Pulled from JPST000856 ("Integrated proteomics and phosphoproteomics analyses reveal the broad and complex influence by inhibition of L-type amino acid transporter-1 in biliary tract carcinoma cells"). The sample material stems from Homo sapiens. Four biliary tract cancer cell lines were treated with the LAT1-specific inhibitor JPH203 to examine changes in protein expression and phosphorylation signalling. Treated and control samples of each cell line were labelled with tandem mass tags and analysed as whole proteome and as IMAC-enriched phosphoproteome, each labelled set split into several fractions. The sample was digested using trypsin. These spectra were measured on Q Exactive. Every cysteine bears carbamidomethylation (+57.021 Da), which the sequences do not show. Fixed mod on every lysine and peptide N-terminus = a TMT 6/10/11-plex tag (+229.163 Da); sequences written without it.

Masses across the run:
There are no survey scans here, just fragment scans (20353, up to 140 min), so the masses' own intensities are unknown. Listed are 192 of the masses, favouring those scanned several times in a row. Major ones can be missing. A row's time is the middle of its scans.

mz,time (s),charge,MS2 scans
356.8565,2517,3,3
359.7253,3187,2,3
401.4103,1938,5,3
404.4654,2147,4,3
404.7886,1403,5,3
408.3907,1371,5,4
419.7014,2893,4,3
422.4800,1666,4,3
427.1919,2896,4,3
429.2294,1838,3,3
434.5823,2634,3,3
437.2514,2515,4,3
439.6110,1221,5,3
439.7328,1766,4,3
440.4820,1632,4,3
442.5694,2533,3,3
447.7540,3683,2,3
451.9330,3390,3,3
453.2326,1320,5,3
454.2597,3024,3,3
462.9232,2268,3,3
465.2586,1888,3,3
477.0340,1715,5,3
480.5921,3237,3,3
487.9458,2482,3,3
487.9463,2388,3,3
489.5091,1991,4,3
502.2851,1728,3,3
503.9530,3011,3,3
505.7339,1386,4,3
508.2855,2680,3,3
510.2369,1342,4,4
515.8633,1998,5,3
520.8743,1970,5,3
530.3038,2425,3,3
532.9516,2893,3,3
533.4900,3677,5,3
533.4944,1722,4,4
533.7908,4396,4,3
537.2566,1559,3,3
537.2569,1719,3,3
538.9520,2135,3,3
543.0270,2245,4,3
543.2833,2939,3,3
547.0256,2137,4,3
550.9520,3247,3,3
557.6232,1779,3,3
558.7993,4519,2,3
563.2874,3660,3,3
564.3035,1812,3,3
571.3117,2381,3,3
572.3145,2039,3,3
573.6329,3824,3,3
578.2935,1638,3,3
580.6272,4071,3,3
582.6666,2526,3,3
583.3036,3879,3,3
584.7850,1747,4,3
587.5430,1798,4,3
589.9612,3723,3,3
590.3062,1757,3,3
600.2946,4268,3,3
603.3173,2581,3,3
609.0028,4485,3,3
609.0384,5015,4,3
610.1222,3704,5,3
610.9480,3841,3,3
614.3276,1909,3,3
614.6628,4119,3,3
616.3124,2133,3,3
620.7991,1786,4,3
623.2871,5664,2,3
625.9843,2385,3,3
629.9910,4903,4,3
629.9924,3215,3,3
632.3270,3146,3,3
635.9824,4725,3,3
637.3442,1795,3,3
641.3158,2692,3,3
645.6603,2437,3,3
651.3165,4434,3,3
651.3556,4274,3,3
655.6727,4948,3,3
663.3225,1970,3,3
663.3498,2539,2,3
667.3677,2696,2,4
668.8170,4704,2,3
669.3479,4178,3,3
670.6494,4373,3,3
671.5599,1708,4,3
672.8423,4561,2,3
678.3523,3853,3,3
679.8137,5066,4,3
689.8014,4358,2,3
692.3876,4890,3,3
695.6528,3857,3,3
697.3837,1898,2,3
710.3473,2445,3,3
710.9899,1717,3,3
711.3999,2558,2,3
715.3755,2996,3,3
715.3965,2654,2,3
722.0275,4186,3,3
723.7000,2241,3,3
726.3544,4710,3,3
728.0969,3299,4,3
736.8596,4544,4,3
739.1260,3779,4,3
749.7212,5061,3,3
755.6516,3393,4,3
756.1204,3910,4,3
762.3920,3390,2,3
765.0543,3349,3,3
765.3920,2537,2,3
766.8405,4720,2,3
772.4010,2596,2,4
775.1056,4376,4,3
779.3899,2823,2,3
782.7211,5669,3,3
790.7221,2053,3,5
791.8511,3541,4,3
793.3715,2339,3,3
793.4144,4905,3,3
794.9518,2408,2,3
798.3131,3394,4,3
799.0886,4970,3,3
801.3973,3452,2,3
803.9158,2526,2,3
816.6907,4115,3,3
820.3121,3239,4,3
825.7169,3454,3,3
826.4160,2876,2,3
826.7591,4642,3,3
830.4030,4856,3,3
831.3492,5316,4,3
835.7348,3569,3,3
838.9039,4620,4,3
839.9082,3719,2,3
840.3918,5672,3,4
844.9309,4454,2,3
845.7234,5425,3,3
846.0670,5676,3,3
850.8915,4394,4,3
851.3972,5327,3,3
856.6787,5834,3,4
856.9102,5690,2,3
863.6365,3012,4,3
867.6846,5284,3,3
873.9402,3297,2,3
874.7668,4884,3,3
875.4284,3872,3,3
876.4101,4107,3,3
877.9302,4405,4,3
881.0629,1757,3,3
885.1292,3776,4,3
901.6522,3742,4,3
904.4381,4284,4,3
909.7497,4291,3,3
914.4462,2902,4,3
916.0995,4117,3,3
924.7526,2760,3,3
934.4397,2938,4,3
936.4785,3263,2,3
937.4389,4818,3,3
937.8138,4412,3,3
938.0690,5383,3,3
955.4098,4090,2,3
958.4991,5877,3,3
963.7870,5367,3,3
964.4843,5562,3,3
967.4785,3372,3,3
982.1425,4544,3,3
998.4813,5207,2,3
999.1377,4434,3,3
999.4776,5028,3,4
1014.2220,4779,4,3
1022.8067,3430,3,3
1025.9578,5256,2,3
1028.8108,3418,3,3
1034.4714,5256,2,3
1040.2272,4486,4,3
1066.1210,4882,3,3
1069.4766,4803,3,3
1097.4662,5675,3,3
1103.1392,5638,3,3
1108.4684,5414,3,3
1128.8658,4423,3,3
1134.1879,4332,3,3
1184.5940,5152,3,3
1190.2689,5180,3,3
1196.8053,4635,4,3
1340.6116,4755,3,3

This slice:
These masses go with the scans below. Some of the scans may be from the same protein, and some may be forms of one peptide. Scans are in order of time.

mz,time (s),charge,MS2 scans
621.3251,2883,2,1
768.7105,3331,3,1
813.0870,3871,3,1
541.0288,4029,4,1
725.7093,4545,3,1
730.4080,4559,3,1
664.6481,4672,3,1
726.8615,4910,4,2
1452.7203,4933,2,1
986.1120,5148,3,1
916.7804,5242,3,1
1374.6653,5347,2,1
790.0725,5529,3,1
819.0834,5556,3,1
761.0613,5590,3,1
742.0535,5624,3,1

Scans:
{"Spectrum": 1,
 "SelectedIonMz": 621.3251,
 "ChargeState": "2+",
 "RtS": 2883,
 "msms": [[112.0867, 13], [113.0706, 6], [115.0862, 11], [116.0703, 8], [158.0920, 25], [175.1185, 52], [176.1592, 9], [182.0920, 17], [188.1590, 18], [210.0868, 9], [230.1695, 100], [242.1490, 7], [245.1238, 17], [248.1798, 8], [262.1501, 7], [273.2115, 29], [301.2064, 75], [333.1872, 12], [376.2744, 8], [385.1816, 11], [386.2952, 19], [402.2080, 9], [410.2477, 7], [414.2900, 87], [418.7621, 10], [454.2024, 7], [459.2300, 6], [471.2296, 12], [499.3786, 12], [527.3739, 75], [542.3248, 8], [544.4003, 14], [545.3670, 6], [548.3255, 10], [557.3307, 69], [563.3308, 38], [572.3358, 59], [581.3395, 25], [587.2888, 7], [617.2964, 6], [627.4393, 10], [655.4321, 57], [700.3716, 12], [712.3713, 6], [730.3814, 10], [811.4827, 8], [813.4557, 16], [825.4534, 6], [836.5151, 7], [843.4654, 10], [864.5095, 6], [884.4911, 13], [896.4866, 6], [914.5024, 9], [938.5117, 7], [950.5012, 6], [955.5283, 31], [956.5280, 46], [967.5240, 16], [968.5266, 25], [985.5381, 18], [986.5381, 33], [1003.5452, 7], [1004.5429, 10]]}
Best candidate: ALLQSS[Phospho]ASR
Match confidence: 95%
Competing matches: none
Fragment annotation: 112.0867 Imm-R-NH3, 158.0920 y(1)-NH3, 175.1185 y(1), 230.1695 intact tag, 242.1490 int(LQ), 245.1238 y(2)-NH3, 262.1501 y(2), 273.2115 a(1), 301.2064 b(1), 333.1872 y(3), 386.2952 a(2), 402.2080 y(4)-H3PO4, 414.2900 b(2), 471.2296 y(8)^2, 499.3786 a(3), 527.3739 b(3), 572.3358 p-H3PO4^2, 617.2964 y(6)-H3PO4, 627.4393 a(4), 655.4321 b(4), 730.3814 y(7)-H3PO4, 811.4827 b(6)-H3PO4, 843.4654 y(8)-H3PO4

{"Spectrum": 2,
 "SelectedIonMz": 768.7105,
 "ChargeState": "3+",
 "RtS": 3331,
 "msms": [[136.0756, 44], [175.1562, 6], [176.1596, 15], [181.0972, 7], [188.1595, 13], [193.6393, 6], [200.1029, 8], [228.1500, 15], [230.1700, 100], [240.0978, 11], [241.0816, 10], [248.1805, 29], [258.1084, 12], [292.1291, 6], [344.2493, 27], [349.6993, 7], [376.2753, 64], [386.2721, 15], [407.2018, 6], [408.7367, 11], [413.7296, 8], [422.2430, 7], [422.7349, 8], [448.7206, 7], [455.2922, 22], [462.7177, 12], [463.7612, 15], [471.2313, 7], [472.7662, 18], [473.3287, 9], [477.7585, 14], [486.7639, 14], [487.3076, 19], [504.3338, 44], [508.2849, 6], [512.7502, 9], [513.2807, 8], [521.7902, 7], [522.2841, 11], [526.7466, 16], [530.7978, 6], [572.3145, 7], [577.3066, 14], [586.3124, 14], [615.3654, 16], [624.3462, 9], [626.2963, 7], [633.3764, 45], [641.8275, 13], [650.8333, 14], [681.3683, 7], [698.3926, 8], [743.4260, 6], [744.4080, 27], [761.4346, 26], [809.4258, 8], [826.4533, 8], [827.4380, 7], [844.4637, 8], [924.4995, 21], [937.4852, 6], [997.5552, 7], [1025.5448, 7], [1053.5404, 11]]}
Best candidate: RS[Phospho]WGQQAQEYQEQK
Match confidence: 99%
Competing matches: none
Fragment annotation: 136.0756 Imm-Y, 193.6393 b(1)^2, 200.1029 int(QA), 228.1500 b(2)-H3PO4^2, 230.1700 intact tag, 240.0978 int(QE-H2O), 258.1084 int(QE), 292.1291 int(YQ), 349.6993 b(4)-H3PO4^2, 376.2753 y(1), 386.2721 b(1), 413.7296 b(5)-H3PO4^2, 455.2922 b(2)-H3PO4, 462.7177 b(5)^2, 477.7585 b(6)-H3PO4^2, 487.3076 y(2)-NH3, 504.3338 y(2), 513.2807 b(7)-H3PO4^2, 526.7466 b(6)^2, 577.3066 b(8)-H3PO4^2, 615.3654 y(3)-H2O, 626.2963 b(8)^2, 633.3764 y(3), 641.8275 b(9)-H3PO4^2, 698.3926 b(4)-H3PO4, 743.4260 y(4)-H2O, 744.4080 y(4)-NH3, 761.4346 y(4), 826.4533 b(5)-H3PO4, 924.4995 y(5), 1025.5448 b(7)-H3PO4, 1053.5404 y(6)

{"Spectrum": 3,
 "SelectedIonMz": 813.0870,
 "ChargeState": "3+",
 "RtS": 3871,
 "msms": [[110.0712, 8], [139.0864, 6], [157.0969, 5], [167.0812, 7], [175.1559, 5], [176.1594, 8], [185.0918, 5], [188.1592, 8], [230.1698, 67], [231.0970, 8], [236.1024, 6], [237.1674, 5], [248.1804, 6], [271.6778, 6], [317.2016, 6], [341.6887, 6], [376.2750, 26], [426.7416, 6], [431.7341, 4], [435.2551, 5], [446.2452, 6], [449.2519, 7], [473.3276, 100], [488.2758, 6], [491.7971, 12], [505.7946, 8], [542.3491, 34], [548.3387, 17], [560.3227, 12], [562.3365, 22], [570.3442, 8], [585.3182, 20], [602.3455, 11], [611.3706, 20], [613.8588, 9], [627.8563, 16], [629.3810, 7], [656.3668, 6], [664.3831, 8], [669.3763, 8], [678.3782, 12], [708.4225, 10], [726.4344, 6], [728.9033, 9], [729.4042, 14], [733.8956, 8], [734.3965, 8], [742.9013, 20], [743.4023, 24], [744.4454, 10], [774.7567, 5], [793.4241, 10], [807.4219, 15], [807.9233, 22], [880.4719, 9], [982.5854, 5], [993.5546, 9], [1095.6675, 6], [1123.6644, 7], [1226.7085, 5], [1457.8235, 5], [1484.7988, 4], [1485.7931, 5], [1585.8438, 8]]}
Best candidate: SERPPTILMTEEPSS[Phospho]PK
Match confidence: 98%
Competing matches: none
Fragment annotation: 157.0969 int(PS-CO), 167.0812 int(PS-H2O), 185.0918 int(PS), 230.1698 intact tag, 231.0970 int(TE), 237.1674 y(2)^2, 271.6778 y(3)-H3PO4^2, 317.2016 b(1), 341.6887 b(4)-NH3^2, 376.2750 y(1), 446.2452 b(2), 449.2519 b(6)^2, 473.3276 y(2), 505.7946 b(7)^2, 542.3491 y(3)-H3PO4, 562.3365 b(8)^2, 585.3182 b(3)-NH3, 602.3455 b(3), 627.8563 b(9)^2, 629.3810 y(4)-H3PO4, 669.3763 b(10)-H2O^2, 678.3782 b(10)^2, 726.4344 y(5)-H3PO4, 733.8956 b(11)-H2O^2, 734.3965 b(11)-H2O^2 13C, 742.9013 b(11)^2, 743.4023 b(11)^2 13C, 807.4219 b(12)^2, 807.9233 b(12)^2 13C, 880.4719 b(6)-NH3, 993.5546 b(7)-NH3, 1095.6675 a(8), 1123.6644 b(8), 1484.7988 b(11), 1485.7931 b(11) 13C

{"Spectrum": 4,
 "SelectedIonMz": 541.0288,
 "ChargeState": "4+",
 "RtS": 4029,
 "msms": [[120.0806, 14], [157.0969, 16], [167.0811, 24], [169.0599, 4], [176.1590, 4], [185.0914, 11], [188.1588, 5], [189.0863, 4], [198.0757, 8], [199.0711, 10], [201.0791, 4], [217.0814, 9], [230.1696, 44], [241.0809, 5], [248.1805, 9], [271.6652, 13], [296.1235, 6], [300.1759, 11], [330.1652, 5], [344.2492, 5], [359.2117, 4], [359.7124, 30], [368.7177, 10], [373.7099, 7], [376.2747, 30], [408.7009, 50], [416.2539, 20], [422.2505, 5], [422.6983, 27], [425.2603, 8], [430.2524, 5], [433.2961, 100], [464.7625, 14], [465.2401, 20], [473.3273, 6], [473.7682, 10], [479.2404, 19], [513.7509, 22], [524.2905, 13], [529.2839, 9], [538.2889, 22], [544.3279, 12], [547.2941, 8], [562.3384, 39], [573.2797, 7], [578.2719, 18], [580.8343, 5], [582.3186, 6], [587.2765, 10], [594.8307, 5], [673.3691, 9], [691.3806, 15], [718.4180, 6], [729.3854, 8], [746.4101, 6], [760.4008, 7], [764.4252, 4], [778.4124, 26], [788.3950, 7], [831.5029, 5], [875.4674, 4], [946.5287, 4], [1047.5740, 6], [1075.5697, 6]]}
Best candidate: RSS[Phospho]GFISELPSEEGK
Match confidence: 65%
Competing matches: RS[Phospho]SGFISELPSEEGK 30%
Same sequence; the site is what is uncertain.
Fragment annotation (top candidate): 120.0806 Imm-F, 157.0969 int(PS-CO), 167.0811 int(PS-H2O), 185.0914 int(PS), 189.0863 int(SE-CO), 199.0711 int(SE-H2O), 217.0814 int(SE), 230.1696 intact tag, 271.6652 b(3)-H3PO4^2, 300.1759 b(4)-H3PO4^2, 330.1652 int(ISE), 373.7099 b(5)-H3PO4^2, 376.2747 y(1), 422.6983 b(5)^2, 430.2524 b(6)-H3PO4^2, 433.2961 y(2), 473.7682 b(7)-H3PO4^2, 479.2404 b(6)^2, 513.7509 b(7)-H2O^2, 538.2889 b(8)-H3PO4^2, 544.3279 y(3)-H2O, 562.3384 y(3), 578.2719 b(8)-H2O^2, 587.2765 b(8)^2, 594.8307 b(9)-H3PO4^2, 673.3691 y(4)-H2O, 691.3806 y(4), 746.4101 b(5)-H3PO4, 760.4008 y(5)-H2O, 778.4124 y(5), 875.4674 y(6), 946.5287 b(7)-H3PO4, 1075.5697 b(8)-H3PO4

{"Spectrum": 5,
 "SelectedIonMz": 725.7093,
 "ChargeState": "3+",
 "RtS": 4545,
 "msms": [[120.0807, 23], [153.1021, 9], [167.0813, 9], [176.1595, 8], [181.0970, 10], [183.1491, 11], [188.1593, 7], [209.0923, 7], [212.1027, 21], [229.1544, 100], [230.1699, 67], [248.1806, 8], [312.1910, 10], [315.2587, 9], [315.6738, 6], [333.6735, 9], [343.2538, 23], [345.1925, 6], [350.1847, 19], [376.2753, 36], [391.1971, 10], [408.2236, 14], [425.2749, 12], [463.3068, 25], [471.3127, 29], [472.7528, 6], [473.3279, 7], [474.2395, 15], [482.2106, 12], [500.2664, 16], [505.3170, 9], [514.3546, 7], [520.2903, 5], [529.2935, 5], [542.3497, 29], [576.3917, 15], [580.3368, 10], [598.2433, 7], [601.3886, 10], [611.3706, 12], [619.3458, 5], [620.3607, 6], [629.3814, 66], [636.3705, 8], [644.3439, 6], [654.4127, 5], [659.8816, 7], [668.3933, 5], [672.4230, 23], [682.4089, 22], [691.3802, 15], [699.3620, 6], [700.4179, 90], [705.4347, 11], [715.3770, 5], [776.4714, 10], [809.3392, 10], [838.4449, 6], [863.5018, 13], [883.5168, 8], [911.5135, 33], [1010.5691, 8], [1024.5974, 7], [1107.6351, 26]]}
Best candidate: EDRS[Phospho]PSAIFSAELSK
Match confidence: 98%
Competing matches: none
Fragment annotation: 120.0807 Imm-F, 230.1699 intact tag, 315.6738 b(3)^2, 350.1847 b(4)-H3PO4^2, 376.2753 y(1), 463.3068 y(2), 474.2395 b(2), 482.2106 b(6)-H2O^2, 576.3917 y(3), 699.3620 b(4)-H3PO4, 705.4347 y(4), 776.4714 y(5), 863.5018 y(6), 1010.5691 y(7)

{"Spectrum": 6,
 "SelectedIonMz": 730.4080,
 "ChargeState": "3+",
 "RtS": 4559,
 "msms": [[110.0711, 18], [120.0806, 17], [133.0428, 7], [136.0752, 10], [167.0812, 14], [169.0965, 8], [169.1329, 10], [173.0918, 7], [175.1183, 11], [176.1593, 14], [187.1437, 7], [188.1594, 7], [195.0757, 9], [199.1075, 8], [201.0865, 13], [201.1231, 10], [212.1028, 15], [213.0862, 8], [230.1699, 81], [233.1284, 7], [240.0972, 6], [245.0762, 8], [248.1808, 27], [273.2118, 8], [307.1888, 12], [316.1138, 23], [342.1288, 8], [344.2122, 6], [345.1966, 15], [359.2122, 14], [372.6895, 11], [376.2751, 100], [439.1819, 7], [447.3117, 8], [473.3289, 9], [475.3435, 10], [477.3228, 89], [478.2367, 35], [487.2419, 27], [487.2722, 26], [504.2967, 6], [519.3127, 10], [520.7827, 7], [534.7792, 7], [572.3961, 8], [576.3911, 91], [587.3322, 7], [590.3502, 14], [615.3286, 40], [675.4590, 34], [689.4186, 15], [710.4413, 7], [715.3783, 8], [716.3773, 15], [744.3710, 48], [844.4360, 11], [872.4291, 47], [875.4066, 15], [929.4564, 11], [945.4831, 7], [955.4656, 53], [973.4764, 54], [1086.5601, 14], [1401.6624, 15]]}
Best candidate: EQQEQTIAEDLVVTK
Match confidence: 99%
Competing matches: none
Fragment annotation: 173.0918 int(AE-CO), 201.0865 int(AE), 201.1231 int(VT), 230.1699 intact tag, 245.0762 int(ED), 316.1138 int(AED), 359.2122 b(1), 376.2751 y(1), 477.3228 y(2), 487.2722 b(2), 576.3911 y(3), 587.3322 a(3), 615.3286 b(3), 675.4590 y(4), 716.3773 a(4), 744.3710 b(4), 844.4360 a(5), 872.4291 b(5), 945.4831 a(6), 955.4656 b(6)-H2O, 973.4764 b(6), 1086.5601 b(7), 1401.6624 b(10)

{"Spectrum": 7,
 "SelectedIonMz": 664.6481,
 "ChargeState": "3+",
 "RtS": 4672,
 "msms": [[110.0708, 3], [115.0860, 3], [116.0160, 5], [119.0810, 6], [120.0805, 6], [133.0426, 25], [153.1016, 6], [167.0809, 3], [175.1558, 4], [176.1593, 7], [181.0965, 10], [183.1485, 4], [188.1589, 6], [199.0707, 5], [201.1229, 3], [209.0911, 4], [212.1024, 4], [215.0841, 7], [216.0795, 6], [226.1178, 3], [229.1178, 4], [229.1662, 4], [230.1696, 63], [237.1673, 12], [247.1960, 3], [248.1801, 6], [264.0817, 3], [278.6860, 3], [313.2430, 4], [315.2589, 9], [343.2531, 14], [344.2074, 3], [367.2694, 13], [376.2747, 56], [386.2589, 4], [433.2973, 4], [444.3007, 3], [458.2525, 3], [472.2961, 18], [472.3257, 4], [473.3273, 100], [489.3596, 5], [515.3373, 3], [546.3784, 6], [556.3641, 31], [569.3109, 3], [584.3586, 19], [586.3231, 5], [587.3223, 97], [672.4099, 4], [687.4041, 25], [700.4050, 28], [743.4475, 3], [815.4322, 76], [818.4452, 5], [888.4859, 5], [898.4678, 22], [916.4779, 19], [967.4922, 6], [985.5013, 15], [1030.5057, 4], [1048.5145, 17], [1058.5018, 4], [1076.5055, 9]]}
Best candidate: LEDLDTCMMT[Phospho]PK
Match confidence: 99%
Competing matches: none
Fragment annotation: 133.0426 Imm-C(cam), 201.1229 int(DL-CO), 229.1178 int(DL), 230.1696 intact tag, 237.1673 y(2)^2, 278.6860 y(3)-H3PO4^2, 315.2589 a(1), 343.2531 b(1), 344.2074 y(4)-H3PO4^2, 376.2747 y(1), 444.3007 a(2), 472.2961 b(2), 473.3273 y(2), 556.3641 y(3)-H3PO4, 569.3109 b(3)-H2O, 587.3223 b(3), 672.4099 a(4), 687.4041 y(4)-H3PO4, 700.4050 b(4), 815.4322 b(5), 818.4452 y(5)-H3PO4, 888.4859 a(6), 898.4678 b(6)-H2O, 916.4779 b(6), 1048.5145 a(7), 1058.5018 b(7)-H2O, 1076.5055 b(7)

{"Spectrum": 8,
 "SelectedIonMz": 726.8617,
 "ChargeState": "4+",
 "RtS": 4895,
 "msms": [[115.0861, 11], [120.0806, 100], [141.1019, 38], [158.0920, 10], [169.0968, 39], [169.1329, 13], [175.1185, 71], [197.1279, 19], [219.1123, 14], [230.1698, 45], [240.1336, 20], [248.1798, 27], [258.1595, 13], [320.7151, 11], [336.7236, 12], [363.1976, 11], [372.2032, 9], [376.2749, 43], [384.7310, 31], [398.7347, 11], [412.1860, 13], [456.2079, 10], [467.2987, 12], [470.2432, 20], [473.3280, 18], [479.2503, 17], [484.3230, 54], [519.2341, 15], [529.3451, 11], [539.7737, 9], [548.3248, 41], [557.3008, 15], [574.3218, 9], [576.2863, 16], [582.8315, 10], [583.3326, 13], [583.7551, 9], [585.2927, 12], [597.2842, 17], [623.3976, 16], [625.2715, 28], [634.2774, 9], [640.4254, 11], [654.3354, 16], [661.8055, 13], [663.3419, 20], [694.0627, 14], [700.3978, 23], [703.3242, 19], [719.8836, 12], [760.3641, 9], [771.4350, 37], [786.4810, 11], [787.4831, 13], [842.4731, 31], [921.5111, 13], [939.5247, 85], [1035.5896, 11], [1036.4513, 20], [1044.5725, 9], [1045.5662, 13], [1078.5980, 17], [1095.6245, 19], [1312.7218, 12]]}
Best candidate: RRGSS[Phospho]GS[Phospho]VDETLFALPAASEPVIR
Match confidence: 35%
Competing matches: RRGS[Phospho]SGS[Phospho]VDETLFALPAASEPVIR 30%; RRGS[Phospho]S[Phospho]GSVDETLFALPAASEPVIR 25%
Same sequence; the site is what is uncertain.
Fragment annotation (top candidate): 120.0806 Imm-F, 158.0920 y(1)-NH3, 175.1185 y(1), 230.1698 intact tag, 240.1336 int(PAA), 456.2079 int(PAASE), 467.2987 y(4)-NH3, 484.3230 y(4), 539.7737 b(8)-H3PO4^2, 597.2842 b(9)-H3PO4^2, 661.8055 b(10)-H3PO4^2, 700.3978 y(6), 771.4350 y(7), 842.4731 y(8), 921.5111 y(9)-H2O, 939.5247 y(9), 1035.5896 y(10)-NH3

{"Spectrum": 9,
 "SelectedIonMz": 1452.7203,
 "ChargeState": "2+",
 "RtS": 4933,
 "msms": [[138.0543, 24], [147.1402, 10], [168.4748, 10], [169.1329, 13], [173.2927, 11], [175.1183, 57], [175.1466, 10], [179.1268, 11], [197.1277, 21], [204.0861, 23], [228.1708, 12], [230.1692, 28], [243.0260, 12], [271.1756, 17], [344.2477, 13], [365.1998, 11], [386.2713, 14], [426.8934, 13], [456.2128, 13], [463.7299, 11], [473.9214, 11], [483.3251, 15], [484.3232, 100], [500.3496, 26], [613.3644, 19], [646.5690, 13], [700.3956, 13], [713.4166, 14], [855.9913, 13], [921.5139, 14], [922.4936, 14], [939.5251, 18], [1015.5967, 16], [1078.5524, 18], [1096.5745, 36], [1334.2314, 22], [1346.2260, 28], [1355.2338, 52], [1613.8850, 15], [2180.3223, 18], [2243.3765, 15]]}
Best candidate: RRGS[Phospho]SGS[Phospho]VDETLFALPAASEPVIR
Match confidence: 30%
Competing matches: RRGSS[Phospho]GS[Phospho]VDETLFALPAASEPVIR 30%; RRGS[Phospho]S[Phospho]GSVDETLFALPAASEPVIR 25%
Same sequence; the site is what is uncertain.
Fragment annotation (top candidate): 175.1183 y(1), 230.1692 intact tag, 271.1756 y(2)-NH3, 386.2713 b(1), 484.3232 y(4), 613.3644 y(5), 700.3956 y(6), 921.5139 y(9)-H2O, 922.4936 y(9)-NH3, 939.5251 y(9), 1613.8850 y(15)

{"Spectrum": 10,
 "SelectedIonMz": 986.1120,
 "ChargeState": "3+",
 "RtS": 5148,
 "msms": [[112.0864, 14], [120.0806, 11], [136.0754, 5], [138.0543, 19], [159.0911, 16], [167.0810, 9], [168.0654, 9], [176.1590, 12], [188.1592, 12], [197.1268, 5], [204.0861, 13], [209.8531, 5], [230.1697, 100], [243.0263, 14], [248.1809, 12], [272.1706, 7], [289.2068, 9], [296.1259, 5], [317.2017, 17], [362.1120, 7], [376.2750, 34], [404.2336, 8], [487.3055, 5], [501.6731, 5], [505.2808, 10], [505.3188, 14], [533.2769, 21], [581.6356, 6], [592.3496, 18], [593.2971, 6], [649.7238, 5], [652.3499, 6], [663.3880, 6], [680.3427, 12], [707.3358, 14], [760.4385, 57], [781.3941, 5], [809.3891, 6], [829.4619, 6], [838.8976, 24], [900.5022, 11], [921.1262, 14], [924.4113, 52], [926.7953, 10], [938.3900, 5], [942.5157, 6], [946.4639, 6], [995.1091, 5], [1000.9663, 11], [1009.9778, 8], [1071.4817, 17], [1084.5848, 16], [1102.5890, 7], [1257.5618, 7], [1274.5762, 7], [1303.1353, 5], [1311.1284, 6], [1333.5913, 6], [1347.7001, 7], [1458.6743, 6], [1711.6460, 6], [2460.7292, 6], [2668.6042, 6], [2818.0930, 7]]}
Best candidate: SSEFEDFWRPPS[Phospho]PSAS[Phospho]PASEK
Match confidence: 98%
Competing matches: none
Fragment annotation: 112.0864 Imm-R-NH3, 120.0806 Imm-F, 159.0911 Imm-W, 230.1697 intact tag, 289.2068 a(1), 317.2017 b(1), 362.1120 int(PPS[Phospho]), 376.2750 y(1), 404.2336 b(2), 487.3055 y(2)-H2O, 505.2808 a(3), 505.3188 y(2), 533.2769 b(3), 592.3496 y(3), 652.3499 a(4), 663.3880 y(4), 680.3427 b(4), 707.3358 b(9)^2, 760.4385 y(5), 781.3941 a(5), 809.3891 b(5), 829.4619 y(6)-H3PO4, 838.8976 b(12)-H3PO4^2, 900.5022 y(7)-H3PO4, 924.4113 b(6), 1071.4817 b(7), 1084.5848 y(9)-H3PO4, 1257.5618 b(8)

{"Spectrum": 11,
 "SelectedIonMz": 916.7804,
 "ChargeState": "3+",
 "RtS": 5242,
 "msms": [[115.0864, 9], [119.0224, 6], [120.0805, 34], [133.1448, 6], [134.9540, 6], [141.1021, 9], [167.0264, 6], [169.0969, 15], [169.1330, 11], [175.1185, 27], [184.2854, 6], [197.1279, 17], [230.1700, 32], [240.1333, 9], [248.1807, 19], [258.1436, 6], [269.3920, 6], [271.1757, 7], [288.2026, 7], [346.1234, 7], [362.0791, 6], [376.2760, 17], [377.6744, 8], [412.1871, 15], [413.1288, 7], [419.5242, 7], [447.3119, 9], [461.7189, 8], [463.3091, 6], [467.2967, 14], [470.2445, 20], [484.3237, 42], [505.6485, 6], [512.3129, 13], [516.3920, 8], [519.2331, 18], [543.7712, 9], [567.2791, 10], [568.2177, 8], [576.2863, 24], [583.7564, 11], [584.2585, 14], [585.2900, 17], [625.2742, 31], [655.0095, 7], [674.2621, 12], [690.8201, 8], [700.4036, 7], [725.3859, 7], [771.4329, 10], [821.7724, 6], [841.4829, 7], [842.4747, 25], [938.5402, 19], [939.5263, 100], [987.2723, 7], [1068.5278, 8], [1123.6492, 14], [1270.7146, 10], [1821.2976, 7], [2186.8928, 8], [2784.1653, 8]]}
Best candidate: RGS[Phospho]SGS[Phospho]VDETLFALPAASEPVIR
Match confidence: 70%
Competing matches: RGSS[Phospho]GS[Phospho]VDETLFALPAASEPVIR 20%; RGS[Phospho]S[Phospho]GSVDETLFALPAASEPVIR 5%
Same sequence; the site is what is uncertain.
Fragment annotation (top candidate): 120.0805 Imm-F, 141.1021 int(PA-CO), 169.0969 int(PA), 169.1330 int(PV-CO), 175.1185 y(1), 197.1279 int(PV), 230.1700 intact tag, 240.1333 int(PAA), 271.1757 y(2)-NH3, 288.2026 y(2), 346.1234 int(DET), 377.6744 b(5)^2, 412.1871 b(6)-H3PO4^2, 461.7189 b(7)-H3PO4^2, 467.2967 y(4)-NH3, 484.3237 y(4), 512.3129 b(3)-H3PO4, 519.2331 b(8)-H3PO4^2, 568.2177 b(8)^2, 583.7564 b(9)-H3PO4^2, 584.2585 b(9)-H3PO4^2 13C, 674.2621 b(10)-H2O^2, 690.8201 b(11)-H3PO4^2, 700.4036 y(6), 771.4329 y(7), 842.4747 y(8), 939.5263 y(9), 1123.6492 y(11), 1270.7146 y(12)

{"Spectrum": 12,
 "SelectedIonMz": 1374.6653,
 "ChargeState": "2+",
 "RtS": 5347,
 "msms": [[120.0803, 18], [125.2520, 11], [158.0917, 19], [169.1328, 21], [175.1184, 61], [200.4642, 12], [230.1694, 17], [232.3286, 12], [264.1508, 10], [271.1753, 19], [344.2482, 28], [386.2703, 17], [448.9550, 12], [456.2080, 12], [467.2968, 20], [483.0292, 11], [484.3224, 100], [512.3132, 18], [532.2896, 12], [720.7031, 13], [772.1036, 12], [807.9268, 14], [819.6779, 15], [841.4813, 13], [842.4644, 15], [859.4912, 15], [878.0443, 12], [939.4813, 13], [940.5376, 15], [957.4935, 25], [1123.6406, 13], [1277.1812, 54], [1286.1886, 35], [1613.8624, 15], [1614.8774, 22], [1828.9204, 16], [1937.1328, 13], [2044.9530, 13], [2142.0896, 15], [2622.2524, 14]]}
Best candidate: RGS[Phospho]SGSVDET[Phospho]LFALPAASEPVIR
Match confidence: 30%
Competing matches: RGS[Phospho]SGSVDETLFALPAAS[Phospho]EPVIR 15%; RGSSGS[Phospho]VDET[Phospho]LFALPAASEPVIR 10%; RGSS[Phospho]GSVDET[Phospho]LFALPAASEPVIR 10%
Same sequence; the site is what is uncertain.
Fragment annotation (top candidate): 120.0803 Imm-F, 158.0917 y(1)-NH3, 175.1184 y(1), 230.1694 intact tag, 271.1753 y(2)-NH3, 386.2703 b(1), 456.2080 int(PAASE), 467.2968 y(4)-NH3, 484.3224 y(4), 512.3132 b(3)-H3PO4, 842.4644 y(8), 957.4935 b(8)-H3PO4, 1123.6406 y(11)

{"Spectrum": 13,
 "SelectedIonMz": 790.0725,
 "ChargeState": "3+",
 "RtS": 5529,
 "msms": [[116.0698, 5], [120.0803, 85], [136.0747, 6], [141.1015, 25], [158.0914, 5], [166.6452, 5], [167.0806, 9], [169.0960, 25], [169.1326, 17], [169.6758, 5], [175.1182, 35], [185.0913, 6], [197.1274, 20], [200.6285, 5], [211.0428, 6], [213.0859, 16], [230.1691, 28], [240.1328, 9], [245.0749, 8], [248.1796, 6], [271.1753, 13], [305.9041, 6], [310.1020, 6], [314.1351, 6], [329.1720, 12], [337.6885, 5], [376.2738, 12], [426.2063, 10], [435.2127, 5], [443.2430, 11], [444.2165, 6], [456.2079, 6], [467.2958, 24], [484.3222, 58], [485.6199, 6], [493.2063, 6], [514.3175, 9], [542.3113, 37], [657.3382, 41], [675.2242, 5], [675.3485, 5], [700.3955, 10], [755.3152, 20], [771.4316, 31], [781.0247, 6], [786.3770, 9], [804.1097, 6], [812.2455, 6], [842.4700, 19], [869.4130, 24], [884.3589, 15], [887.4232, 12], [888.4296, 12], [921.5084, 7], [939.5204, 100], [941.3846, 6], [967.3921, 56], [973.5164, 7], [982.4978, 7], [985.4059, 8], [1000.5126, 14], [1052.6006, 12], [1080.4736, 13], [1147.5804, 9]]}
Best candidate: SGS[Phospho]VDETLFALPAASEPVIR
Match confidence: 75%
Competing matches: S[Phospho]GSVDETLFALPAASEPVIR 25%
Same sequence; the site is what is uncertain.
Fragment annotation (top candidate): 120.0803 Imm-F, 141.1015 int(PA-CO), 158.0914 y(1)-NH3, 169.0960 int(PA), 169.1326 int(PV-CO), 175.1182 y(1), 197.1274 int(PV), 230.1691 intact tag, 240.1328 int(PAA), 245.0749 int(DE), 271.1753 y(2)-NH3, 314.1351 int(SEP), 443.2430 b(3)-H3PO4, 456.2079 int(PAASE), 467.2958 y(4)-NH3, 484.3222 y(4), 542.3113 b(4)-H3PO4, 657.3382 b(5)-H3PO4, 700.3955 y(6), 755.3152 b(5), 771.4316 y(7), 786.3770 b(6)-H3PO4, 842.4700 y(8), 884.3589 b(6), 887.4232 b(7)-H3PO4, 888.4296 b(7)-H3PO4 13C, 921.5084 y(9)-H2O, 939.5204 y(9), 967.3921 b(7)-H2O, 985.4059 b(7), 1000.5126 b(8)-H3PO4, 1052.6006 y(10), 1080.4736 b(8)-H2O, 1147.5804 b(9)-H3PO4

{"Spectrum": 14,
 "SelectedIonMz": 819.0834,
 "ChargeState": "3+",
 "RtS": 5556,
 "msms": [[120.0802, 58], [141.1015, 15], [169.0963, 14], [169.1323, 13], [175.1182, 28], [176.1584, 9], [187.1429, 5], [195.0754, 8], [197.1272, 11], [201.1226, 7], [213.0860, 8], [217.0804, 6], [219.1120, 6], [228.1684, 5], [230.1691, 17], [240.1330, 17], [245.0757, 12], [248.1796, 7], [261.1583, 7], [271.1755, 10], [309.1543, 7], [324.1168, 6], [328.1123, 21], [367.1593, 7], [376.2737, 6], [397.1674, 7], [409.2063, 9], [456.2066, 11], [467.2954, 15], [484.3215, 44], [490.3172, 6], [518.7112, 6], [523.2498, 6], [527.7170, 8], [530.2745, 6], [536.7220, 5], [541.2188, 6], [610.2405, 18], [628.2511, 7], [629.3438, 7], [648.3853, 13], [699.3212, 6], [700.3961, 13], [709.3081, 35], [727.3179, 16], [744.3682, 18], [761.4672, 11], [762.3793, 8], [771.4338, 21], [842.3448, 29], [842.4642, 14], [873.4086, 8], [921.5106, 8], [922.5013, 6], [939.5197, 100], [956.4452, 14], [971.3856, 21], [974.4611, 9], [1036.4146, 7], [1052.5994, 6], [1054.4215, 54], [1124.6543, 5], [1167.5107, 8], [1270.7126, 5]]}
Best candidate: S[Phospho]SGSVDETLFALPAASEPVIR
Match confidence: 50%
Competing matches: SS[Phospho]GSVDETLFALPAASEPVIR 45%
Same sequence; the site is what is uncertain.
Fragment annotation (top candidate): 120.0802 Imm-F, 141.1015 int(PA-CO), 169.0963 int(PA), 169.1323 int(PV-CO), 175.1182 y(1), 197.1272 int(PV), 217.0804 int(SE), 219.1120 int(FA), 230.1691 intact tag, 240.1330 int(PAA), 245.0757 int(DE), 261.1583 int(LF), 271.1755 y(2)-NH3, 397.1674 b(1), 456.2066 a(2), 467.2954 y(4)-NH3, 484.3215 y(4), 530.2745 b(4)-H3PO4, 541.2188 b(3), 610.2405 b(4)-H2O, 628.2511 b(4), 629.3438 b(5)-H3PO4, 699.3212 a(5), 700.3961 y(6), 709.3081 b(5)-H2O, 727.3179 b(5), 744.3682 b(6)-H3PO4, 771.4338 y(7), 842.3448 b(6), 842.4642 y(8), 873.4086 b(7)-H3PO4, 921.5106 y(9)-H2O, 922.5013 y(9)-NH3, 939.5197 y(9), 971.3856 b(7), 974.4611 b(8)-H3PO4, 1052.5994 y(10), 1054.4215 b(8)-H2O, 1167.5107 b(9)-H2O, 1270.7126 y(12)

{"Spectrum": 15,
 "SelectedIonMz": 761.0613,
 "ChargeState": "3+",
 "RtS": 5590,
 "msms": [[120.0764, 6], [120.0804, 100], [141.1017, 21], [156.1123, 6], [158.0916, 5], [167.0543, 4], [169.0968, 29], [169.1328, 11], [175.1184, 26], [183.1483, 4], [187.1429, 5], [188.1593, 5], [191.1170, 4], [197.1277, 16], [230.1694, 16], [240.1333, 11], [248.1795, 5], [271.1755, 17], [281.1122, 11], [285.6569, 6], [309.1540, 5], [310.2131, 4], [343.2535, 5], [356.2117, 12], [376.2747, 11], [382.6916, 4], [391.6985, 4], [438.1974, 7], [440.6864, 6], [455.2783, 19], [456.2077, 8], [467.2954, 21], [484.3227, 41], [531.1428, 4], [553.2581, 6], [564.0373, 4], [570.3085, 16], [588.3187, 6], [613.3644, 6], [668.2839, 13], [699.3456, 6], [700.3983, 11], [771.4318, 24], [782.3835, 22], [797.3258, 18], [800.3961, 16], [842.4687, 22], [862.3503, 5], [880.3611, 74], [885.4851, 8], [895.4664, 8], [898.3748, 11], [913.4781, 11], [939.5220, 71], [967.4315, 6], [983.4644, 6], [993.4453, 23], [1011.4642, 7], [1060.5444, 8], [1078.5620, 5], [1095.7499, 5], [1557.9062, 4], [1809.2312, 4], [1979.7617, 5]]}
Best candidate: GS[Phospho]VDETLFALPAASEPVIR
Match confidence: 99%
Competing matches: none
Fragment annotation: 120.0804 Imm-F, 141.1017 int(PA-CO), 158.0916 y(1)-NH3, 169.0968 int(PA), 169.1328 int(PV-CO), 175.1184 y(1), 197.1277 int(PV), 230.1694 intact tag, 240.1333 int(PAA), 271.1755 y(2)-NH3, 310.2131 int(PVI), 356.2117 b(2)-H3PO4, 455.2783 b(3)-H3PO4, 456.2077 int(PAASE), 467.2954 y(4)-NH3, 484.3227 y(4), 553.2581 b(3), 570.3085 b(4)-H3PO4, 613.3644 y(5), 668.2839 b(4), 699.3456 b(5)-H3PO4, 700.3983 y(6), 771.4318 y(7), 797.3258 b(5), 800.3961 b(6)-H3PO4, 842.4687 y(8), 880.3611 b(6)-H2O, 898.3748 b(6), 913.4781 b(7)-H3PO4, 939.5220 y(9), 983.4644 a(7), 993.4453 b(7)-H2O, 1011.4642 b(7), 1060.5444 b(8)-H3PO4

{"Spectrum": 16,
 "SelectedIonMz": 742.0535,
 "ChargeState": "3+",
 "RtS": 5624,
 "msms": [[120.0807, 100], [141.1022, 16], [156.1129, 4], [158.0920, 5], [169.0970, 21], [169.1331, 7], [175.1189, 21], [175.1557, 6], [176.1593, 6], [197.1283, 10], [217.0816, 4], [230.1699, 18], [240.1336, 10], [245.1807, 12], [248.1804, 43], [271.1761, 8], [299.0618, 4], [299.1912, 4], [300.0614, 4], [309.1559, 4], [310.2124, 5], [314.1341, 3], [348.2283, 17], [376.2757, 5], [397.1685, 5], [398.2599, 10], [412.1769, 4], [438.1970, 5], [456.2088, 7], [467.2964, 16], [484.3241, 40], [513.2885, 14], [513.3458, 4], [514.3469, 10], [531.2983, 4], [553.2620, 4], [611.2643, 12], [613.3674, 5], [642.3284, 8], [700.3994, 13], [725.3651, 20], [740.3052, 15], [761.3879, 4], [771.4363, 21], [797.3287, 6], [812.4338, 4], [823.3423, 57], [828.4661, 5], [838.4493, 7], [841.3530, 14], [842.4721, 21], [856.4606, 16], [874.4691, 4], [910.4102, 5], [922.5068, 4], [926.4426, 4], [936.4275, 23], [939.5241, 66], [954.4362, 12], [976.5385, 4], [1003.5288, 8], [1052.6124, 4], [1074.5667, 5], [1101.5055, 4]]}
Compared with scan 15, the neutral mass is about 57.02 Da lighter. Shared peaks include scan 15's y(1), y(4), y(5), y(6), y(7), y(8) and y(9). Moved by the same mass: that scan's b(4) to 611.2643 (b(3) here), b(5) to 740.3052 (b(4) here), b(6) to 841.3530 (b(5) here), b(7) to 954.4362 (b(6) here).
Best candidate: S[Phospho]VDETLFALPAASEPVIR
Match confidence: 99%
Competing matches: none
Fragment annotation: 120.0807 Imm-F, 141.1022 int(PA-CO), 158.0920 y(1)-NH3, 169.0970 int(PA), 169.1331 int(PV-CO), 175.1189 y(1), 197.1283 int(PV), 217.0816 int(SE), 230.1699 intact tag, 240.1336 int(PAA), 271.1761 y(2)-NH3, 310.2124 int(PVI), 314.1341 int(SEP), 397.1685 b(1), 398.2599 b(2)-H3PO4, 456.2088 int(PAASE), 467.2964 y(4)-NH3, 484.3241 y(4), 513.2885 b(3)-H3PO4, 553.2620 int(PAASEP), 611.2643 b(3), 613.3674 y(5), 642.3284 b(4)-H3PO4, 700.3994 y(6), 740.3052 b(4), 771.4363 y(7), 823.3423 b(5)-H2O, 841.3530 b(5), 842.4721 y(8), 856.4606 b(6)-H3PO4, 922.5068 y(9)-NH3, 926.4426 a(6), 936.4275 b(6)-H2O, 939.5241 y(9), 954.4362 b(6), 1003.5288 b(7)-H3PO4, 1052.6124 y(10), 1074.5667 b(8)-H3PO4, 1101.5055 b(7)

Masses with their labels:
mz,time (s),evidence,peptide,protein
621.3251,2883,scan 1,ALLQSS[Phospho]ASR,PA2G4
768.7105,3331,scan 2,RS[Phospho]WGQQAQEYQEQK,CARMIL1
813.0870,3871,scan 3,SERPPTILMTEEPSS[Phospho]PK,CARMIL1
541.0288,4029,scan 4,RSS[Phospho]GFISELPSEEGK (site uncertain),CARMIL1
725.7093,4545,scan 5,EDRS[Phospho]PSAIFSAELSK,RTN4
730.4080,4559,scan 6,EQQEQTIAEDLVVTK,PA2G4
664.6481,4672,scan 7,LEDLDTCMMT[Phospho]PK,CARMIL1
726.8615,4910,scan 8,RRGSS[Phospho]GS[Phospho]VDETLFALPAASEPVIR (site uncertain),RTN4
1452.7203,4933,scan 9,RRGS[Phospho]SGS[Phospho]VDETLFALPAASEPVIR (site uncertain),RTN4
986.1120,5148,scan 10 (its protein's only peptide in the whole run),SSEFEDFWRPPS[Phospho]PSAS[Phospho]PASEK,GFI1 (rests on one peptide)
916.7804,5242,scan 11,RGS[Phospho]SGS[Phospho]VDETLFALPAASEPVIR (site uncertain),RTN4
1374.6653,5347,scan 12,RGS[Phospho]SGSVDET[Phospho]LFALPAASEPVIR (only a guess),"RTN4, if the peptide is right"
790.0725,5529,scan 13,SGS[Phospho]VDETLFALPAASEPVIR (site uncertain),RTN4
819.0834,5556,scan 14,S[Phospho]SGSVDETLFALPAASEPVIR (site uncertain),RTN4
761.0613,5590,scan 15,GS[Phospho]VDETLFALPAASEPVIR,RTN4
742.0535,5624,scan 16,S[Phospho]VDETLFALPAASEPVIR,RTN4

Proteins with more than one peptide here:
- Scans 1 and 6: 2 peptides of Proliferation-associated protein 2G4 (PA2G4, Q9UQ80). These scans cover residues 6-20 and 356-364 of its 394 residues.
- Scans 2, 3, 4 and 7: 4 peptides of F-actin-uncapping protein LRRC16A (CARMIL1, Q5VZK9). These scans cover residues 907-918, 966-980, 1080-1096 and 1330-1343 of its 1371 residues.
- Scans 5, 8, 9, 11, 13, 14, 15 and 16: 7 peptides of Reticulon-4 (RTN4, Q9NQC3). These scans cover residues 178-201 and 988-1002 of its 1192 residues. Scan 12 may belong here too.